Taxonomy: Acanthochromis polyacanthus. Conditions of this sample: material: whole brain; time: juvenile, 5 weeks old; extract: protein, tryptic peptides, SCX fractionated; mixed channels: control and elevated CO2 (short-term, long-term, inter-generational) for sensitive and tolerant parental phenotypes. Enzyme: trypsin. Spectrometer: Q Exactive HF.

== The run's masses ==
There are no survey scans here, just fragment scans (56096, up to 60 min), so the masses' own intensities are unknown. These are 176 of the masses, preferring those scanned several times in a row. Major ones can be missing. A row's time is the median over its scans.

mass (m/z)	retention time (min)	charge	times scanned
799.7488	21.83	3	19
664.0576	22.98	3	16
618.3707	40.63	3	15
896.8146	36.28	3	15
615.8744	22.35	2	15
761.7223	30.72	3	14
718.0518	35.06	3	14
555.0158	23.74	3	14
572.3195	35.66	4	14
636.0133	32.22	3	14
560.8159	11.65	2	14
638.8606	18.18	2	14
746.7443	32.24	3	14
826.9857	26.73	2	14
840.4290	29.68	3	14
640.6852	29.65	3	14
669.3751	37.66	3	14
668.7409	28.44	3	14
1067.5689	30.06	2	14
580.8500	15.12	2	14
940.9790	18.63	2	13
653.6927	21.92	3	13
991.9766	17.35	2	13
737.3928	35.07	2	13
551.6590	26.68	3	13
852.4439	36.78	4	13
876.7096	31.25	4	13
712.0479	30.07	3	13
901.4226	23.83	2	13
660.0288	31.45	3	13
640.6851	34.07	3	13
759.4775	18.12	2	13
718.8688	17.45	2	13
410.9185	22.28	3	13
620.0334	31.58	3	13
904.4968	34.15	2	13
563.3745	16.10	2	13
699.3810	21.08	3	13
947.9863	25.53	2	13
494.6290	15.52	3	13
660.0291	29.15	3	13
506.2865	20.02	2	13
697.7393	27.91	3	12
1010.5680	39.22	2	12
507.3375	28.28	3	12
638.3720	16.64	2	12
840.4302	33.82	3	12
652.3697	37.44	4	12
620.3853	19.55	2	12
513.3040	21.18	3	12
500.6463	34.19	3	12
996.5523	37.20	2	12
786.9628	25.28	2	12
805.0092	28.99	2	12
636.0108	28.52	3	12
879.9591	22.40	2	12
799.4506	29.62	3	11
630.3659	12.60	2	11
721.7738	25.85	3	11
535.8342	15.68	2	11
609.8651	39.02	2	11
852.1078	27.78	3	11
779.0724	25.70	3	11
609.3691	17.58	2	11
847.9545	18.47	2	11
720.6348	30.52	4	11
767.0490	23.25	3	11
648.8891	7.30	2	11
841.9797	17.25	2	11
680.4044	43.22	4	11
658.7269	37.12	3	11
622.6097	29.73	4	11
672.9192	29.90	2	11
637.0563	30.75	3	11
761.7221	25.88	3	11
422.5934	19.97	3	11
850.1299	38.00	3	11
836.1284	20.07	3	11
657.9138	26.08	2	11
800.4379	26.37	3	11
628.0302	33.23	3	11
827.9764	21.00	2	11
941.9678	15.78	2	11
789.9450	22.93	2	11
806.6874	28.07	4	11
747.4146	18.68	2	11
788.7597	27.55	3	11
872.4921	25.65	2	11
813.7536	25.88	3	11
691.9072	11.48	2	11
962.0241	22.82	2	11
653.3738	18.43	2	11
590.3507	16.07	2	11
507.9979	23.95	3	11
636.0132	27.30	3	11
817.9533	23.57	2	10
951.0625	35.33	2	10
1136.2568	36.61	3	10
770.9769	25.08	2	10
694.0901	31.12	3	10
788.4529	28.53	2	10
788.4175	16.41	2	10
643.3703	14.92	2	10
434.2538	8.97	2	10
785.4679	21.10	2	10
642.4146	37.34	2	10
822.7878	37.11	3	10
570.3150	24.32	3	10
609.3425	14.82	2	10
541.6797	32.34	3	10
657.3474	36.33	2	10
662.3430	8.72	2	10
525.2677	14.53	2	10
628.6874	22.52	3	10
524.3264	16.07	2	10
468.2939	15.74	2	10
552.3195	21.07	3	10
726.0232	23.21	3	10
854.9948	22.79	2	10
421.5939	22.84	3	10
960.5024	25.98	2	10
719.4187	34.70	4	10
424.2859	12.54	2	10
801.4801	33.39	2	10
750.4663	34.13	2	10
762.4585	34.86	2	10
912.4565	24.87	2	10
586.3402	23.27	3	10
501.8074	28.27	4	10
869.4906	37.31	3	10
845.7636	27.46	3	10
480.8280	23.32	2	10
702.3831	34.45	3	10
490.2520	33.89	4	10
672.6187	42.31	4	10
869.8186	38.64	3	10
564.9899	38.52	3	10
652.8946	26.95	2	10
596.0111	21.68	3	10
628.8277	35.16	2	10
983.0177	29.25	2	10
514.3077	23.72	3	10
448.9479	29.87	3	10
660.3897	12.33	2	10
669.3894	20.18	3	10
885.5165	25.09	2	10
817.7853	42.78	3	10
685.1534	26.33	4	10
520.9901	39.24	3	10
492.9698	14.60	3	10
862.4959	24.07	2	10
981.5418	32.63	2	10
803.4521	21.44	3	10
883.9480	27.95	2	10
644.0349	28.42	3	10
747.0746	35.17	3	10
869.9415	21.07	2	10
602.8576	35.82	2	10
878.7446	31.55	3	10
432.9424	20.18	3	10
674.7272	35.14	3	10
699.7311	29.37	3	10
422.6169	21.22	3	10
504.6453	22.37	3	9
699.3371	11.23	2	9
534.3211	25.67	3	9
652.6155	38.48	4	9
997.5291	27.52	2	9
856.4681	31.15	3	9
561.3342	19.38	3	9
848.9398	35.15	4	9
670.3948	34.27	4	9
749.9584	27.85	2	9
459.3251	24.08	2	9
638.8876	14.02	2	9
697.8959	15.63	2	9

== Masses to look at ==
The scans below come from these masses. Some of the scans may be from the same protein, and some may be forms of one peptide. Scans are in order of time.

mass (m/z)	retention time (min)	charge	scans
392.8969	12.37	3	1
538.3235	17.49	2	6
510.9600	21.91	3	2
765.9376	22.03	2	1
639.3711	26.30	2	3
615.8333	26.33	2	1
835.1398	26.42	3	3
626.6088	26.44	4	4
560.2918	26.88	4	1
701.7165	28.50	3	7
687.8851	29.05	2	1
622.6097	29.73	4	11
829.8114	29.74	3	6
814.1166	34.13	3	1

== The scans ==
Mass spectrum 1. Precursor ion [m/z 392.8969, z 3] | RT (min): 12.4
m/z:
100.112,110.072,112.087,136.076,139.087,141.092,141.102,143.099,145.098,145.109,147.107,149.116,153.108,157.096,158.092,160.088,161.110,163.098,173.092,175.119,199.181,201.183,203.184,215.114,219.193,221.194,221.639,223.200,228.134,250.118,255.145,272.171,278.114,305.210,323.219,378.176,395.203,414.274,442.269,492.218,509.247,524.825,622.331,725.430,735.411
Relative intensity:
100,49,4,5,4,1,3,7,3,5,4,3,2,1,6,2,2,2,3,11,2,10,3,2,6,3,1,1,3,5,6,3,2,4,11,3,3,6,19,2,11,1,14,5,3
Assigned peaks: imm. H = 110.072; b1 = 442.269; y5 = 622.331; y4 = 509.247; y1 = 175.119; a1 = 414.274; y1-NH3 = 158.092; imm. Y = 136.076; intact tag = 305.210; imm. R-NH3 = 112.087; y6 = 735.411; y3 = 395.203; y3-NH3 = 378.176; y4-NH3 = 492.218; y2-NH3 = 215.114; b1++ = 221.639
Putative peptide: (itraq8)-HILNYGR (99%)
Source protein: Mitochondrial-processing peptidase subunit beta (A0A3Q1EBC9)

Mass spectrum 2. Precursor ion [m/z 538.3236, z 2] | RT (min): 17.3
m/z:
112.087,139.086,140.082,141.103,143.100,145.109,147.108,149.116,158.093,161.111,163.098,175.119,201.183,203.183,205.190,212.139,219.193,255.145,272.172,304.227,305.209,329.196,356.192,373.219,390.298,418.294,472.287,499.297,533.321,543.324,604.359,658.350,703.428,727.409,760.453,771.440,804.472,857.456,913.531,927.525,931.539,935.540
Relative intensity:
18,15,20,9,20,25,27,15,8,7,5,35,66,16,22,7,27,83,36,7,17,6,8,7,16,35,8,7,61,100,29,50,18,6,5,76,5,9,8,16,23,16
Assigned peaks: y5 = 543.324; y2-NH3 = 255.145; b2 = 533.321; y6 = 658.350; y2 = 272.172; b1 = 418.294; y1 = 175.119; b3 = 604.359; b4 = 703.428; imm. R-NH3 = 112.087; intact tag = 305.209; a1 = 390.298; y4 = 472.287; y1-NH3 = 158.093; y3-NH3 = 356.192; y3 = 373.219; b5 = 804.472
Putative peptide: (itraq8)-IDAVTPR (99%)
Source protein: Mitochondrial-processing peptidase subunit beta (A0A3Q1EBC9)

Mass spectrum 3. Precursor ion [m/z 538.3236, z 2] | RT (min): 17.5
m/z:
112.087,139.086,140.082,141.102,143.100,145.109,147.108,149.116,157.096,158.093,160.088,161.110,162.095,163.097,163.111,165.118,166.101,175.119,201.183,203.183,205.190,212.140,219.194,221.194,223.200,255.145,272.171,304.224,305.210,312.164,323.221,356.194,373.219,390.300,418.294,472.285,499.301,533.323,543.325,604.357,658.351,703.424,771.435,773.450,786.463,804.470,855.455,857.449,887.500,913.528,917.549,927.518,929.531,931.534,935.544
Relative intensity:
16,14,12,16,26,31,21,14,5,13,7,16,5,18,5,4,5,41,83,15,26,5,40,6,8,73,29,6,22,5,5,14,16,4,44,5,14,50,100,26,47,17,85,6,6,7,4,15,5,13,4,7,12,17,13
The same precursor as scan 2 and at about the same time. The peaks in common include scan 2's b4, b5, y1, y2, y3, y4, y5 and y6.
Assigned peaks: y5 = 543.325; y2-NH3 = 255.145; b2 = 533.323; y6 = 658.351; b1 = 418.294; y1 = 175.119; y2 = 272.171; b3 = 604.357; intact tag = 305.210; b4 = 703.424; y3 = 373.219; imm. R-NH3 = 112.087; y3-NH3 = 356.194; y1-NH3 = 158.093; b5 = 804.470; b5-H2O = 786.463; y4 = 472.285; a1 = 390.300
Putative peptide: (itraq8)-IDAVTPR (99%)
Source protein: Mitochondrial-processing peptidase subunit beta (A0A3Q1EBC9)

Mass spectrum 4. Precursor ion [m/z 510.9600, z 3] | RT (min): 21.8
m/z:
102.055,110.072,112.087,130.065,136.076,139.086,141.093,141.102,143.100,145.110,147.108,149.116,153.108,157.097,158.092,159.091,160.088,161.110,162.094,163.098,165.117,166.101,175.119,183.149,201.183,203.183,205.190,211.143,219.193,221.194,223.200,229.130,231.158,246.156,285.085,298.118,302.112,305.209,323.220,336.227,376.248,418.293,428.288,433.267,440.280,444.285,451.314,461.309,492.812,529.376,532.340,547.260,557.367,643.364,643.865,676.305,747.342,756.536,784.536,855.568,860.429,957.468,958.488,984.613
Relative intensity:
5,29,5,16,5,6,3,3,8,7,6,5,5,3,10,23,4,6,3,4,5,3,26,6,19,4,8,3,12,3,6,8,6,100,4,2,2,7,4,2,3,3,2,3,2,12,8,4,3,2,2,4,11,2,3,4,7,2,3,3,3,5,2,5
Assigned peaks: y2 = 246.156; y1 = 175.119; imm. W = 159.091; b2-NH3 = 557.367; y1-NH3 = 158.092; y2-NH3 = 229.130; y6 = 747.342; intact tag = 305.209; b1++ = 231.158; internal IP-CO = 183.149; imm. R-NH3 = 112.087; b6 = 984.613; y8 = 957.468; imm. E = 102.055; y5 = 676.305; y4 = 547.260; b1 = 461.309; internal IP = 211.143; b6++ = 492.812; b5 = 855.568; b8++ M+1 = 643.865; b4 = 784.536; y7 = 860.429; b8++ = 643.364; internal WD = 302.112; b5++ = 428.288; b3++ = 336.227; a4 = 756.536
Putative peptide: (itraq8)-RIPLAEWDAR (99%)
Source protein: Mitochondrial-processing peptidase subunit beta (A0A3Q1EBC9)

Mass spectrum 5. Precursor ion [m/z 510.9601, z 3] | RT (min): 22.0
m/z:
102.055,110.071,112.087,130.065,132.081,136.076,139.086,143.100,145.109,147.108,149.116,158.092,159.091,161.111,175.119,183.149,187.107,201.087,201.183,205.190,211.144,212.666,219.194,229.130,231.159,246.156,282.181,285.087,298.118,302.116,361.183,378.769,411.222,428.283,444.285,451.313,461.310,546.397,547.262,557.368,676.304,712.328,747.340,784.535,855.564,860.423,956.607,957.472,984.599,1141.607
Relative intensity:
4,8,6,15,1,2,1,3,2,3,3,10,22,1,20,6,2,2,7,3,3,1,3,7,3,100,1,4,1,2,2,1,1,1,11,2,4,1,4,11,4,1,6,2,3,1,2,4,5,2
The same precursor as scan 4 and at about the same time. Shared peaks include that scan's b6, y1, y2, y4, y5, y6, y7 and y8.
Assigned peaks: y2 = 246.156; imm. W = 159.091; y1 = 175.119; b2-NH3 = 557.368; y1-NH3 = 158.092; y2-NH3 = 229.130; y6 = 747.340; imm. R-NH3 = 112.087; internal IP-CO = 183.149; b6 = 984.599; y8 = 957.472; y4 = 547.262; b1 = 461.310; y5 = 676.304; imm. E = 102.055; b5 = 855.564; internal IP = 211.144; b1++ = 231.159; internal AE = 201.087; b4 = 784.535; y3 = 361.183; b5++ = 428.283; y7 = 860.423; internal PLA = 282.181; internal PLAE = 411.222; internal PLAEWD = 712.328; a2 = 546.397
Putative peptide: (itraq8)-RIPLAEWDAR (99%)
Source protein: Mitochondrial-processing peptidase subunit beta (A0A3Q1EBC9)

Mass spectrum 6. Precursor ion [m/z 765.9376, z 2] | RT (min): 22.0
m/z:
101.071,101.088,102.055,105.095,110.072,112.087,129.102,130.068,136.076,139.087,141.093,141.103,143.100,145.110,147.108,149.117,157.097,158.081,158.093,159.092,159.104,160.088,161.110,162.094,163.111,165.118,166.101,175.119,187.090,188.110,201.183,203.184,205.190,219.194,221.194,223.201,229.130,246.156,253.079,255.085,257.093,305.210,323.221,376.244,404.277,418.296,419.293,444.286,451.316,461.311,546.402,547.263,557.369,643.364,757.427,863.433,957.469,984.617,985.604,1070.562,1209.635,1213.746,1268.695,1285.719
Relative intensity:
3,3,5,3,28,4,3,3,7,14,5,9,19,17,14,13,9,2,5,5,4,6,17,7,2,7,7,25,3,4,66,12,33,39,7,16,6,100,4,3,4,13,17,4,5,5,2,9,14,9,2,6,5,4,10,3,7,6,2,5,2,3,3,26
Same neutral mass as scan 5, at another charge and at about the same time. Shared peaks include scan 5's b1, b6, y1, y2 and y4.
Assigned peaks: y2 = 246.156; b8 = 1285.719; y1 = 175.119; precursor-NH3++ = 757.427; b1 = 461.311; b6 = 984.617; y4 = 547.263; y2-NH3 = 229.130; imm. W = 159.092; b2-NH3 = 557.369; y1-NH3 = 158.093; y9 = 1070.562; imm. E = 102.055; b8++ = 643.364; imm. R-NH3 = 112.087; b8-NH3 = 1268.695; a2 = 546.402
Putative peptide: (itraq8)-RIPLAEWDAR (99%)
Source protein: Mitochondrial-processing peptidase subunit beta (A0A3Q1EBC9)

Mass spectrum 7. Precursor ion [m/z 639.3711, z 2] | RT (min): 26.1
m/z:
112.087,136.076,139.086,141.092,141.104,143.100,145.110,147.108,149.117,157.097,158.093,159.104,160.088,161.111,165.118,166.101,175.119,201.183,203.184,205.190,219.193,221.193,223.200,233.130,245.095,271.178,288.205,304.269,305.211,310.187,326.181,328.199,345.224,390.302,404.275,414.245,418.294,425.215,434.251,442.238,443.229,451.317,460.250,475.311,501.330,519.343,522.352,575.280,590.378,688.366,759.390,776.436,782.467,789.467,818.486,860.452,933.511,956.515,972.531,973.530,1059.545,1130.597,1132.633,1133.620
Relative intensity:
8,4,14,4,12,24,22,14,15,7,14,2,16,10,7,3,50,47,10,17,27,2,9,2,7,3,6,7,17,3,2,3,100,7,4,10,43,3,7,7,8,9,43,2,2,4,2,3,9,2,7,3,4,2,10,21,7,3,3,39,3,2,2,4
Assigned peaks: y3 = 345.224; y1 = 175.119; y4 = 460.250; b1 = 418.294; b7-NH3 = 973.530; y8 = 860.452; intact tag = 305.211; y1-NH3 = 158.093; b5 = 818.486; b3 = 590.378; y4-NH3 = 443.229; imm. R-NH3 = 112.087; y4-H2O = 442.238; a1 = 390.302; y7 = 759.390; b6 = 933.511; y2 = 288.205; b2 = 519.343; y3-NH3 = 328.199; y2-NH3 = 271.178; y5 = 575.280; b7-H2O = 972.531; b2-H2O = 501.330; y6 = 688.366
Putative peptide: (itraq8)-LTALDN(deam)GLR (99%)
Source protein: Mitochondrial-processing peptidase subunit beta (A0A3Q1EBC9)

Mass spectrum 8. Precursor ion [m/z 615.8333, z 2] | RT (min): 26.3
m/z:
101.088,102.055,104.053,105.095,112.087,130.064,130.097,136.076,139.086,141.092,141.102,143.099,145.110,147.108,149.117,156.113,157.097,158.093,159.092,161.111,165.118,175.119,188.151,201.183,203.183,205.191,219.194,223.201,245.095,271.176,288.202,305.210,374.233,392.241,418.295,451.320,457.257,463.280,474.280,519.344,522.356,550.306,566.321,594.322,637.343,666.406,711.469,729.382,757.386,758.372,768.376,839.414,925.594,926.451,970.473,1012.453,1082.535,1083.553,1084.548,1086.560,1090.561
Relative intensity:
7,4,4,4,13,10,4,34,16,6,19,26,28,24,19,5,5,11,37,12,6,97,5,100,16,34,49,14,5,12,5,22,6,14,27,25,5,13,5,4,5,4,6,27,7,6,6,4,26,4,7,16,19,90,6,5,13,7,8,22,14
Assigned peaks: y1 = 175.119; imm. W = 159.092; imm. Y = 136.076; b3 = 594.322; b4 = 757.386; intact tag = 305.210; y6 = 839.414; b1 = 392.241; b2 = 463.280; imm. R-NH3 = 112.087; y2-NH3 = 271.176; y1-NH3 = 158.093; y4 = 637.343; y5 = 768.376; a3 = 566.321; y3 = 474.280; y3-NH3 = 457.257; y2 = 288.202; imm. M = 104.053
Putative peptide: (itraq8)-SAMYWLR (99%)
Source protein: Mitochondrial-processing peptidase subunit beta (A0A3Q1EBC9)

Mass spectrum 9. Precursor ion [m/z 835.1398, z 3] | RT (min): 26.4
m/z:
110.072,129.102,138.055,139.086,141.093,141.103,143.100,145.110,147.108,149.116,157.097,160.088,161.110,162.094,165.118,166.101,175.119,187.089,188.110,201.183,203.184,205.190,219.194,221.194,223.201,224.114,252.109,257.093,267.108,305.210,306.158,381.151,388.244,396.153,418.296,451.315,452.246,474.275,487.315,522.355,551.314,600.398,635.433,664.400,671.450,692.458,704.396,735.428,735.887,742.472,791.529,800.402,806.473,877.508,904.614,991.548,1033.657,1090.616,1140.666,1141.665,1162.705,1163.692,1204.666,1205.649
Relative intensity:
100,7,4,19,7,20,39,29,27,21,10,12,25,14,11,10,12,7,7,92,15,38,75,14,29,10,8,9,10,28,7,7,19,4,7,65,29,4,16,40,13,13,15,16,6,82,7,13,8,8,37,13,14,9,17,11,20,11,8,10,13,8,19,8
Assigned peaks: imm. H = 110.072; y4 = 692.458; y1 = 451.315; y2 = 522.355; y5 = 791.529; b1 = 452.246; intact tag = 305.210; y7 = 1033.657; b10 = 1204.666; y6 = 904.614; b3 = 664.400; b2-CH4SO = 487.315; y3 = 635.433; b5 = 806.473; b3-CH4SO = 600.398; y8 = 1162.705; b13++ = 800.402; b4 = 735.428; b2 = 551.314; b9 = 1090.616; b8 = 991.548; internal HE = 267.108; internal NH-CO = 224.114; b10-CH4SO M+1 = 1141.665; internal GV = 157.097; b6 = 877.508; internal NH = 252.109; b10-CH4SO = 1140.666; b5-CH4SO = 742.472; b12++ = 735.887; internal NHE = 381.151; internal GV-CO = 129.102; internal HEE = 396.153
Putative peptide: (itraq8)-M(ox)VLAAAGGVNHEELVGLAK(itraq8) (99%)
Source protein: Mitochondrial-processing peptidase subunit beta (A0A3Q1EBC9)

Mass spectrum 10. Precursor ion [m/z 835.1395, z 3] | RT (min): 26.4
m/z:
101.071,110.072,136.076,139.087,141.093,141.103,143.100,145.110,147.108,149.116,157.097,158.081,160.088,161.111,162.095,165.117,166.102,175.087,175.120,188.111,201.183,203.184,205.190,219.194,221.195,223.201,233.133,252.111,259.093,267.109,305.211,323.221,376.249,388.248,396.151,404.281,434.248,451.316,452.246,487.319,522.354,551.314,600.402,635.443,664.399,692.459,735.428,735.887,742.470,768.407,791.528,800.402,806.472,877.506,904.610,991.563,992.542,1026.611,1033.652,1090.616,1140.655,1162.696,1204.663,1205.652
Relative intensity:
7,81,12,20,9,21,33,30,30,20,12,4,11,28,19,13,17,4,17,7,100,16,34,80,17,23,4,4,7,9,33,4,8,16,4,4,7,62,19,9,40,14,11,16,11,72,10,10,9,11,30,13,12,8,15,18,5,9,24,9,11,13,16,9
Same precursor as scan 9 and at about the same time. Shared peaks include that scan's y1, y2, y3, y4, y5, y6, y7 and y8.
Assigned peaks: imm. H = 110.072; y4 = 692.459; y1 = 451.316; y2 = 522.354; intact tag = 305.211; y5 = 791.528; y7 = 1033.652; b1 = 452.246; b10 = 1204.663; y3 = 635.443; y6 = 904.610; b2 = 551.314; b13++ = 800.402; y8 = 1162.696; b5 = 806.472; internal GV = 157.097; b3-CH4SO = 600.402; b3 = 664.399; b4 = 735.428; b12++ = 735.887; internal HE = 267.109; b2-CH4SO = 487.319; b5-CH4SO = 742.470; b9 = 1090.616; b6 = 877.506; internal EE = 259.093; internal NH = 252.111; internal HEE = 396.151
Putative peptide: (itraq8)-M(ox)VLAAAGGVNHEELVGLAK(itraq8) (99%)
Source protein: Mitochondrial-processing peptidase subunit beta (A0A3Q1EBC9)

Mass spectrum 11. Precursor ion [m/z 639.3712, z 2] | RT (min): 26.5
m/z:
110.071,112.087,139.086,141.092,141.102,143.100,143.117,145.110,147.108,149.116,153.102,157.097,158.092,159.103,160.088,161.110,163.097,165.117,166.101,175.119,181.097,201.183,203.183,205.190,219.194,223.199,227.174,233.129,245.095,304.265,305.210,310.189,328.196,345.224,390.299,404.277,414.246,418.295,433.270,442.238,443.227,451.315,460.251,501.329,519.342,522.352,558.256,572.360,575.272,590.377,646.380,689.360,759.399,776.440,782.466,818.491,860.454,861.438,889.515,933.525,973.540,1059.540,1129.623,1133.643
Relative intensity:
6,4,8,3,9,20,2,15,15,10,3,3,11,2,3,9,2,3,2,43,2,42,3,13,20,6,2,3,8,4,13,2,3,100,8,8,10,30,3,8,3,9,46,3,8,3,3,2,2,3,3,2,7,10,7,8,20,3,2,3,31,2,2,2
The same precursor as scan 7 and at about the same time. The peaks in common include scan 7's b5, b6, y1, y3, y4, y5, y7 and y8.
Assigned peaks: y3 = 345.224; y4 = 460.251; y1 = 175.119; b1 = 418.295; y8 = 860.454; intact tag = 305.210; y1-NH3 = 158.092; b5 = 818.491; y4-H2O = 442.238; b2 = 519.342; a1 = 390.299; y7 = 759.399; imm. R-NH3 = 112.087; y5-NH3 = 558.256; b2-H2O = 501.329; b6 = 933.525; y4-NH3 = 443.227; b3 = 590.377; y3-NH3 = 328.196; y5 = 575.272; b3-H2O = 572.360
Putative peptide: (itraq8)-LTALDN(deam)GLR (99%)
Source protein: Mitochondrial-processing peptidase subunit beta (A0A3Q1EBC9)

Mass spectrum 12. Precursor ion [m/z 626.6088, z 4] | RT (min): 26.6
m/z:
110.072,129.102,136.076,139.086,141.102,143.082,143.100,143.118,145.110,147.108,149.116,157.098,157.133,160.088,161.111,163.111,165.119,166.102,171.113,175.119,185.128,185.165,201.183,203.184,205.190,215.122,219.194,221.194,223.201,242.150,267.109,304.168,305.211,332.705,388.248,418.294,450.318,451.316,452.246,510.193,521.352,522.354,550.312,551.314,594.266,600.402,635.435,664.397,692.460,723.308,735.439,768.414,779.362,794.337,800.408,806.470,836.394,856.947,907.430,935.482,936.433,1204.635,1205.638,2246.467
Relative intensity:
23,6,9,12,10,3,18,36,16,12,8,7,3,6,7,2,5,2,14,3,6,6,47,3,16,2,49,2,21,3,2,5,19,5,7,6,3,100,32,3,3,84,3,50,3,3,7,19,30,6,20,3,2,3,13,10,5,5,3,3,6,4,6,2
Same neutral mass as scan 9, in a different charge state and at about the same time. Shared peaks include scan 9's b3, b4, b5, b13++, y1, y2, y3 and y4.
Assigned peaks: y1 = 451.316; y2 = 522.354; b2 = 551.314; internal GL-CO = 143.118; b1 = 452.246; y4 = 692.460; imm. H = 110.072; b4 = 735.439; b3 = 664.397; intact tag = 305.211; internal GL = 171.113; b13++ = 800.408; b5 = 806.470; internal GV = 157.098; y3 = 635.435; internal GV-CO = 129.102; internal LA = 185.128; b14++ = 856.947; b3-CH4SO = 600.402; internal AA = 143.082; internal GLA = 242.150; internal NHEE = 510.193; internal LA-CO = 157.133; internal HE = 267.109
Putative peptide: (itraq8)-M(ox)VLAAAGGVNHEELVGLAK(itraq8) (99%)
Source protein: Mitochondrial-processing peptidase subunit beta (A0A3Q1EBC9)

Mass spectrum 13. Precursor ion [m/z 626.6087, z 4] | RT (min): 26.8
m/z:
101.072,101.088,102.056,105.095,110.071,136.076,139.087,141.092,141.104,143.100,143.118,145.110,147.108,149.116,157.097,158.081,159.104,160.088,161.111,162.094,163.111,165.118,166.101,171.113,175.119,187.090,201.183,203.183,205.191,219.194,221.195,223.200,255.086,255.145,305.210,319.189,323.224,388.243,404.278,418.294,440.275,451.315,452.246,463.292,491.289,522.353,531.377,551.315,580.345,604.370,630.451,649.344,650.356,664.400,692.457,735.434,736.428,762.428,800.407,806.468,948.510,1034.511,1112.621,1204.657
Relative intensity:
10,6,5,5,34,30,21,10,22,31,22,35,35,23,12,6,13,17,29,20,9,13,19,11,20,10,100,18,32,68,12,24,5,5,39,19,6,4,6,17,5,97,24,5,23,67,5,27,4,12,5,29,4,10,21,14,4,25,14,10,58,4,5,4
The same precursor as scan 12 and at about the same time. Shared peaks include scan 12's b2, b3, b4, b5, b13++, y1, y2 and y4.
Assigned peaks: y1 = 451.315; y2 = 522.353; intact tag = 305.210; imm. H = 110.071; b2 = 551.315; b1 = 452.246; y4 = 692.457; b13++ = 800.407; b4 = 735.434; b5 = 806.468; b3 = 664.400; imm. E = 102.056; b10 = 1204.657
Putative peptide: (itraq8)-M(ox)VLAAAGGVNHEELVGLAK(itraq8) (99%)
Source protein: Mitochondrial-processing peptidase subunit beta (A0A3Q1EBC9)

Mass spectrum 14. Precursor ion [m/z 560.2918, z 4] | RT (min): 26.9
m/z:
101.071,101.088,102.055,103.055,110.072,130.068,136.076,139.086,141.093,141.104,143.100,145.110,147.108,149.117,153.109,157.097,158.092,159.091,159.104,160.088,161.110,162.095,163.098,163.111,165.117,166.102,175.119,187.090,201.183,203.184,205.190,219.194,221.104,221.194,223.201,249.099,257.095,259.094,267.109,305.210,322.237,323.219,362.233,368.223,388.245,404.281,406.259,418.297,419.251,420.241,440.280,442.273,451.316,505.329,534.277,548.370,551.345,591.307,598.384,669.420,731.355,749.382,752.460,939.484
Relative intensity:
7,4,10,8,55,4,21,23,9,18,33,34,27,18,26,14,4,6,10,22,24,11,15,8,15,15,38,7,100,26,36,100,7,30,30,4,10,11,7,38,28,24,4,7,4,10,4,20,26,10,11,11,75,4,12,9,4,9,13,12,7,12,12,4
Assigned peaks: y1 = 451.316; imm. H = 110.072; intact tag = 305.210; b1 = 419.251; y2 = 598.384; y4-CH4SO = 752.460; y3 = 669.420; b2 = 534.277; b5 = 749.382; imm. E = 102.055; b3 = 591.307; b5-H2O = 731.355
Putative peptide: (itraq8)-NN(deam)GTGFFLEHM(ox)AFK(itraq8) (85%) or (itraq8)-N(deam)NGTGFFLEHM(ox)AFK(itraq8) (10%)
Source protein: Mitochondrial-processing peptidase subunit beta (A0A3Q1EBC9)

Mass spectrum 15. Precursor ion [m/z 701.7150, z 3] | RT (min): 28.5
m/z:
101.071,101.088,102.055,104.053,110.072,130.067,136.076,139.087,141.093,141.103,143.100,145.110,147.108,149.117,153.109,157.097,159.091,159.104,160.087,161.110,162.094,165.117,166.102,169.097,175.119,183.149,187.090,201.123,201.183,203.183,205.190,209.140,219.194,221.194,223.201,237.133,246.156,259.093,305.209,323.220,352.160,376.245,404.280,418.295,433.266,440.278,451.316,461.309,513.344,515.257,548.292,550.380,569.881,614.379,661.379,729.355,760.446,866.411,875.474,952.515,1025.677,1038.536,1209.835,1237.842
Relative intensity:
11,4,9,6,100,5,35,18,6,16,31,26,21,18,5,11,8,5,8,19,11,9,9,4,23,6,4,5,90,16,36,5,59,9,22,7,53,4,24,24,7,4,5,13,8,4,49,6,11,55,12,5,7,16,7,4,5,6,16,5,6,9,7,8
Assigned peaks: imm. H = 110.072; y1 = 451.316; imm. Y = 136.076; intact tag = 305.209; y2 = 614.379; b5 = 875.474; b2 = 548.292; imm. Q = 101.071; b6 = 1038.536; b1 = 433.266; b3 = 661.379; b4 = 760.446; y5 = 952.515
Putative peptide: (itraq8)-QDLVDYINSHYK(itraq8) (99%)
Source protein: Mitochondrial-processing peptidase subunit beta (A0A3Q1EBC9)

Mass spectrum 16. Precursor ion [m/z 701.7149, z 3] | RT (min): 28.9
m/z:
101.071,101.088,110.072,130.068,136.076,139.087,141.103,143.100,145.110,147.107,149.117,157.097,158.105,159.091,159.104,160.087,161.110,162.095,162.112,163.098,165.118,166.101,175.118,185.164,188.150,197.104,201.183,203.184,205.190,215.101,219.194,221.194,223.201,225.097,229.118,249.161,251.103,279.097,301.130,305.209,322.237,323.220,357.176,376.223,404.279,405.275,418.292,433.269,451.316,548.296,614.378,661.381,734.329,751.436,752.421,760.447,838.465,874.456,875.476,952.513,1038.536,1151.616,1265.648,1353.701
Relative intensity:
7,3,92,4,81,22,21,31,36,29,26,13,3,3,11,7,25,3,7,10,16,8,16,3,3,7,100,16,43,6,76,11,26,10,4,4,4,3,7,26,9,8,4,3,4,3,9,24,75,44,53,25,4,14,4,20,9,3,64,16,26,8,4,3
Same precursor as scan 15 and at about the same time. The peaks in common include that scan's b2, b3, b4, b5, b6, y1, y2 and y5.
Assigned peaks: imm. H = 110.072; imm. Y = 136.076; y1 = 451.316; b5 = 875.476; y2 = 614.378; b2 = 548.296; intact tag = 305.209; b6 = 1038.536; b3 = 661.381; b1 = 433.269; b4 = 760.447; y5 = 952.513; y3 = 751.436; internal SH = 225.097; y4 = 838.465; b7 = 1151.616; internal SH-CO = 197.104; internal HY = 301.130; imm. Q = 101.071; internal VD = 215.101; internal DY-CO = 251.103; internal DL = 229.118; b8 = 1265.648; a1 = 405.275; y3++ = 376.223; internal DY = 279.097
Putative peptide: (itraq8)-QDLVDYINSHYK(itraq8) (99%)
Source protein: Mitochondrial-processing peptidase subunit beta (A0A3Q1EBC9)

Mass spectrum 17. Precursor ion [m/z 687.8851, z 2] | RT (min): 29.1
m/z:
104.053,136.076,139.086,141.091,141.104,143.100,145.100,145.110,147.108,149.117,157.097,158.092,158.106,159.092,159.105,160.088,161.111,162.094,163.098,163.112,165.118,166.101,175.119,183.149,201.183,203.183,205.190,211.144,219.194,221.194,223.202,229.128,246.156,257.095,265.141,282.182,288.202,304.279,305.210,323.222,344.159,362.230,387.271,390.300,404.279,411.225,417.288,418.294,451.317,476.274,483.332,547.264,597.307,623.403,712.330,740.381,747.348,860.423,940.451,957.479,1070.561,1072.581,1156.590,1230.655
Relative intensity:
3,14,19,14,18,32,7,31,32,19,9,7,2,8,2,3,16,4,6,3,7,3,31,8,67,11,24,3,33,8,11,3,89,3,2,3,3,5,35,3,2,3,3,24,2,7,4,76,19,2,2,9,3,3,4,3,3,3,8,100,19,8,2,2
Against scan 4, this peptide measures about 156.10 Da lighter. The peaks in common include scan 4's y1, y2, y4, y6, y7 and y8.
Assigned peaks: y8 = 957.479; y2 = 246.156; b1 = 418.294; y1 = 175.119; a1 = 390.300; y4 = 547.264; imm. W = 159.092; y8-NH3 = 940.451; internal PLAE = 411.225; y1-NH3 = 158.092; internal PLAEWD = 712.330; internal PLA = 282.182; y2-NH3 = 229.128; y6 = 747.348; internal PLAEW = 597.307; y7 = 860.423; y3-NH3 = 344.159
Putative peptide: (itraq8)-IPLAEWDAR (99%)
Source protein: Mitochondrial-processing peptidase subunit beta (A0A3Q1EBC9)

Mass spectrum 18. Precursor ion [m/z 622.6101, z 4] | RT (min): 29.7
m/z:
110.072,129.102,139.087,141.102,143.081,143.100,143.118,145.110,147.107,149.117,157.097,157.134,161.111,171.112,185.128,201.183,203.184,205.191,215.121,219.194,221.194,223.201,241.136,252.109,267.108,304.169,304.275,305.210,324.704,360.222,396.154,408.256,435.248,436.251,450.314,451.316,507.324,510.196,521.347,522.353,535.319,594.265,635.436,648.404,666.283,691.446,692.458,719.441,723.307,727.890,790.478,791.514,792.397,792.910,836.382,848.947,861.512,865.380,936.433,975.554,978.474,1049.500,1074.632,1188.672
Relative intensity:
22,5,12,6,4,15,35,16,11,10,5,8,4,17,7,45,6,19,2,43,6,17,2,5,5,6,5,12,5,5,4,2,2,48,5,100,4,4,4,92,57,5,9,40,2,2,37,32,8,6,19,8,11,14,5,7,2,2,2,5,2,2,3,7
Relative to scan 10, the neutral mass is about 15.99 Da lighter. Shared peaks include scan 10's y1, y2, y3 and y4. Moved by the same mass: scan 10's b1 to 436.251, b2 to 535.319, b3 to 648.404, b4 to 719.441, b5 to 790.478.
Assigned peaks: y1 = 451.316; y2 = 522.353; b2 = 535.319; b1 = 436.251; b3 = 648.404; y4 = 692.458; internal GL-CO = 143.118; b4 = 719.441; imm. H = 110.072; b5 = 790.478; internal GL = 171.112; intact tag = 305.210; y3 = 635.436; internal LA-CO = 157.134; b10 = 1188.672; b14++ = 848.947; internal LA = 185.128; b12++ = 727.890; internal GV = 157.097; internal GV-CO = 129.102; internal HE = 267.108; b8 = 975.554; internal NH = 252.109; internal NHEE = 510.196; a2 = 507.324; internal AA = 143.081; b9 = 1074.632; b6 = 861.512; a4 = 691.446; a1 = 408.256
Putative peptide: (itraq8)-MVLAAAGGVNHEELVGLAK(itraq8) (99%)
Source protein: Mitochondrial-processing peptidase subunit beta (A0A3Q1EBC9)

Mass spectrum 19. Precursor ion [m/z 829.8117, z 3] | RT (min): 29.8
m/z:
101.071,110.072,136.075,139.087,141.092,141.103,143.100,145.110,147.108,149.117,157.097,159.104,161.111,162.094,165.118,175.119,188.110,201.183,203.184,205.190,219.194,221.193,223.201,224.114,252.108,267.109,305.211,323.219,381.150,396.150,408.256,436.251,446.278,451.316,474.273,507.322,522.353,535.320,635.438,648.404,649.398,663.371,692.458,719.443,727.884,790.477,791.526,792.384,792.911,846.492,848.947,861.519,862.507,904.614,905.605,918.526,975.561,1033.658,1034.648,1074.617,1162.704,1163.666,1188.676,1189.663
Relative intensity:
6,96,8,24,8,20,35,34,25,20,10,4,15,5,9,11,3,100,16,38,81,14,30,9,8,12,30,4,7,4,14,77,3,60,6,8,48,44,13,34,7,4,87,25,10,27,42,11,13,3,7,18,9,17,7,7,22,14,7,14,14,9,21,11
Same neutral mass as scan 18, in a different charge state and at about the same time. The peaks in common include that scan's b9, b10, b12++, b14++, y1, y2, y3 and y4.
Assigned peaks: imm. H = 110.072; y4 = 692.458; b1 = 436.251; y1 = 451.316; y2 = 522.353; b2 = 535.320; y5 = 791.526; b3 = 648.404; intact tag = 305.211; b5 = 790.477; b4 = 719.443; b8 = 975.561; b10 = 1188.676; b6 = 861.519; y6 = 904.614; y7 = 1033.658; a1 = 408.256; b9 = 1074.617; y8 = 1162.704; y3 = 635.438; internal HE = 267.109; internal GV = 157.097; b12++ = 727.884; internal NH-CO = 224.114; internal NH = 252.108; a2 = 507.322; b7 = 918.526; internal NHE = 381.150; b14++ = 848.947; internal HEE = 396.150; b11++ = 663.371
Putative peptide: (itraq8)-MVLAAAGGVNHEELVGLAK(itraq8) (99%)
Source protein: Mitochondrial-processing peptidase subunit beta (A0A3Q1EBC9)

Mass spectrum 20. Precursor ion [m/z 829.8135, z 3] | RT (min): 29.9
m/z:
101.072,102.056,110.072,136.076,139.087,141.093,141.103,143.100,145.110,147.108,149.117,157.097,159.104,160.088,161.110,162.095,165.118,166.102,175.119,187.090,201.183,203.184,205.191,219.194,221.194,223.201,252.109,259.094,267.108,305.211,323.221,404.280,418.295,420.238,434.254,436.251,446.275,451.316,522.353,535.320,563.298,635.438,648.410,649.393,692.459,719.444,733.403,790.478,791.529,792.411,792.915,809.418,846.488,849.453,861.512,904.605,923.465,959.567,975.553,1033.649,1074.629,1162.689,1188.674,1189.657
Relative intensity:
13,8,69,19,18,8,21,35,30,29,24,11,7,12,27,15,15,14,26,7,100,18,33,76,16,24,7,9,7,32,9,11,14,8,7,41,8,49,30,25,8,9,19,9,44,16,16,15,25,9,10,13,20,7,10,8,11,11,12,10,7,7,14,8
Same precursor as scan 19 and at about the same time. Shared peaks include that scan's y1, y2, y3, y4, y5, y6, y7 and y8.
Assigned peaks: imm. H = 110.072; y1 = 451.316; y4 = 692.459; b1 = 436.251; intact tag = 305.211; y2 = 522.353; b2 = 535.320; y5 = 791.529; b3 = 648.410; b4 = 719.444; b5 = 790.478; b10 = 1188.674; b8 = 975.553; y7 = 1033.649; b6 = 861.512; b13++ M+1 = 792.915; b13++ = 792.411; y3 = 635.438; y6 = 904.605; imm. E = 102.056; b9 = 1074.629; y8 = 1162.689
Putative peptide: (itraq8)-MVLAAAGGVNHEELVGLAK(itraq8) (99%)
Source protein: Mitochondrial-processing peptidase subunit beta (A0A3Q1EBC9)

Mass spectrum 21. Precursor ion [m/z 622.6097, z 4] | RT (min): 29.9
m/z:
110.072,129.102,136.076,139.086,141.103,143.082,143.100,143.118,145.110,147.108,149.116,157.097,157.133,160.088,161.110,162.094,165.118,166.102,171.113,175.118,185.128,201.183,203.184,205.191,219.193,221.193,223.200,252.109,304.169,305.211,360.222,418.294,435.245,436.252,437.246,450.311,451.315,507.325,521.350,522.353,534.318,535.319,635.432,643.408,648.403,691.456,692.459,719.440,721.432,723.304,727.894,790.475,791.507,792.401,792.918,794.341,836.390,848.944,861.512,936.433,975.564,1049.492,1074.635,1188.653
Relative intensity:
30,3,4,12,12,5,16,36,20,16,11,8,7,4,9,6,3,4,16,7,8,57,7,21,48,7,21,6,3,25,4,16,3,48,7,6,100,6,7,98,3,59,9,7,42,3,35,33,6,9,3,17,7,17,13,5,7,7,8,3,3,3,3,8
The same precursor as scan 18 and at about the same time. The peaks in common include that scan's b9, b10, b12++, b14++, y1, y2, y3 and y4.
Assigned peaks: y1 = 451.315; y2 = 522.353; b2 = 535.319; b1 = 436.252; b3 = 648.403; internal GL-CO = 143.118; y4 = 692.459; b4 = 719.440; imm. H = 110.072; intact tag = 305.211; b5 = 790.475; b13++ = 792.401; internal GL = 171.113; y3 = 635.432; internal LA = 185.128; b10 = 1188.653; b6 = 861.512; internal GV = 157.097; b14++ = 848.944; internal LA-CO = 157.133; internal NH = 252.109; a2 = 507.325; internal AA = 143.082; b8 = 975.564; internal GV-CO = 129.102; b12++ = 727.894; b9 = 1074.635
Putative peptide: (itraq8)-MVLAAAGGVNHEELVGLAK(itraq8) (99%)
Source protein: Mitochondrial-processing peptidase subunit beta (A0A3Q1EBC9)

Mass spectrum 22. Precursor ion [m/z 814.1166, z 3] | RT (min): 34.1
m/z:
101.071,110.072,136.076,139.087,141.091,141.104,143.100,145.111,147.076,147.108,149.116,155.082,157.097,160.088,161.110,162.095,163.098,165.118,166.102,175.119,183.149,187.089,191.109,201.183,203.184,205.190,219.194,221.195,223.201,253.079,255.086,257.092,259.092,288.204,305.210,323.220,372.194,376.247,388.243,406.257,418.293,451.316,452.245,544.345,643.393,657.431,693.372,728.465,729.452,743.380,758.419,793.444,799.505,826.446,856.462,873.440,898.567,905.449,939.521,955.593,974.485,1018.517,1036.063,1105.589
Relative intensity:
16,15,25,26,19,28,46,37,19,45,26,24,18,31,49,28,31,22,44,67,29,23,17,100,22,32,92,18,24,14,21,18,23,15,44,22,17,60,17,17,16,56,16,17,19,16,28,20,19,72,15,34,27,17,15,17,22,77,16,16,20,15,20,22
Assigned peaks: y7 = 905.449; y12++ = 743.380; y1 = 175.119; b1 = 376.247; y5 = 693.372; b6 = 799.505; imm. Y = 136.076; b7 = 898.567; b5 = 728.465; b3 = 544.345; imm. Q = 101.071; b8 = 955.593; b4 = 657.431; y2 = 288.204; y8 = 1018.517
Putative peptide: (itraq8)-APAIAAVGPIEQLPDYNQIR (99%)
Source protein: a variant or close relative of Mitochondrial-processing peptidase subunit beta (A0A3Q1EBC9)

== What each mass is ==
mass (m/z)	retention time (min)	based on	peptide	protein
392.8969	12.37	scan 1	(itraq8)-HILNYGR	Mitochondrial-processing peptidase subunit beta (A0A3Q1EBC9)
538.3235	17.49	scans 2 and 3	(itraq8)-IDAVTPR	Mitochondrial-processing peptidase subunit beta (A0A3Q1EBC9)
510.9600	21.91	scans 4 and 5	(itraq8)-RIPLAEWDAR	Mitochondrial-processing peptidase subunit beta (A0A3Q1EBC9)
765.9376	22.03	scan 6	(itraq8)-RIPLAEWDAR	Mitochondrial-processing peptidase subunit beta (A0A3Q1EBC9)
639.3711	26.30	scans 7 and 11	(itraq8)-LTALDN(deam)GLR	Mitochondrial-processing peptidase subunit beta (A0A3Q1EBC9)
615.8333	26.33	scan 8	(itraq8)-SAMYWLR	Mitochondrial-processing peptidase subunit beta (A0A3Q1EBC9)
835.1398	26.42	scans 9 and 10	(itraq8)-M(ox)VLAAAGGVNHEELVGLAK(itraq8)	Mitochondrial-processing peptidase subunit beta (A0A3Q1EBC9)
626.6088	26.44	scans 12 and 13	(itraq8)-M(ox)VLAAAGGVNHEELVGLAK(itraq8)	Mitochondrial-processing peptidase subunit beta (A0A3Q1EBC9)
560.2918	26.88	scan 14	(itraq8)-NN(deam)GTGFFLEHM(ox)AFK(itraq8) (site uncertain)	Mitochondrial-processing peptidase subunit beta (A0A3Q1EBC9)
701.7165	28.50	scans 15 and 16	(itraq8)-QDLVDYINSHYK(itraq8)	Mitochondrial-processing peptidase subunit beta (A0A3Q1EBC9)
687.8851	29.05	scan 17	(itraq8)-IPLAEWDAR	Mitochondrial-processing peptidase subunit beta (A0A3Q1EBC9)
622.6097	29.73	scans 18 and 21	(itraq8)-MVLAAAGGVNHEELVGLAK(itraq8)	Mitochondrial-processing peptidase subunit beta (A0A3Q1EBC9)
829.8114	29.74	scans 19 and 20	(itraq8)-MVLAAAGGVNHEELVGLAK(itraq8)	Mitochondrial-processing peptidase subunit beta (A0A3Q1EBC9)
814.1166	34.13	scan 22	(itraq8)-APAIAAVGPIEQLPDYNQIR	a variant or close relative of Mitochondrial-processing peptidase subunit beta (A0A3Q1EBC9)

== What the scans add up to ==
- Scans 1, 2, 3, 4, 5, 6, 7, 8, 9, 10, 11, 12, 13, 14, 15, 16, 17, 18, 19, 20, 21 and 22: 10 peptides of Mitochondrial-processing peptidase subunit beta (A0A3Q1EBC9) or of its close relatives.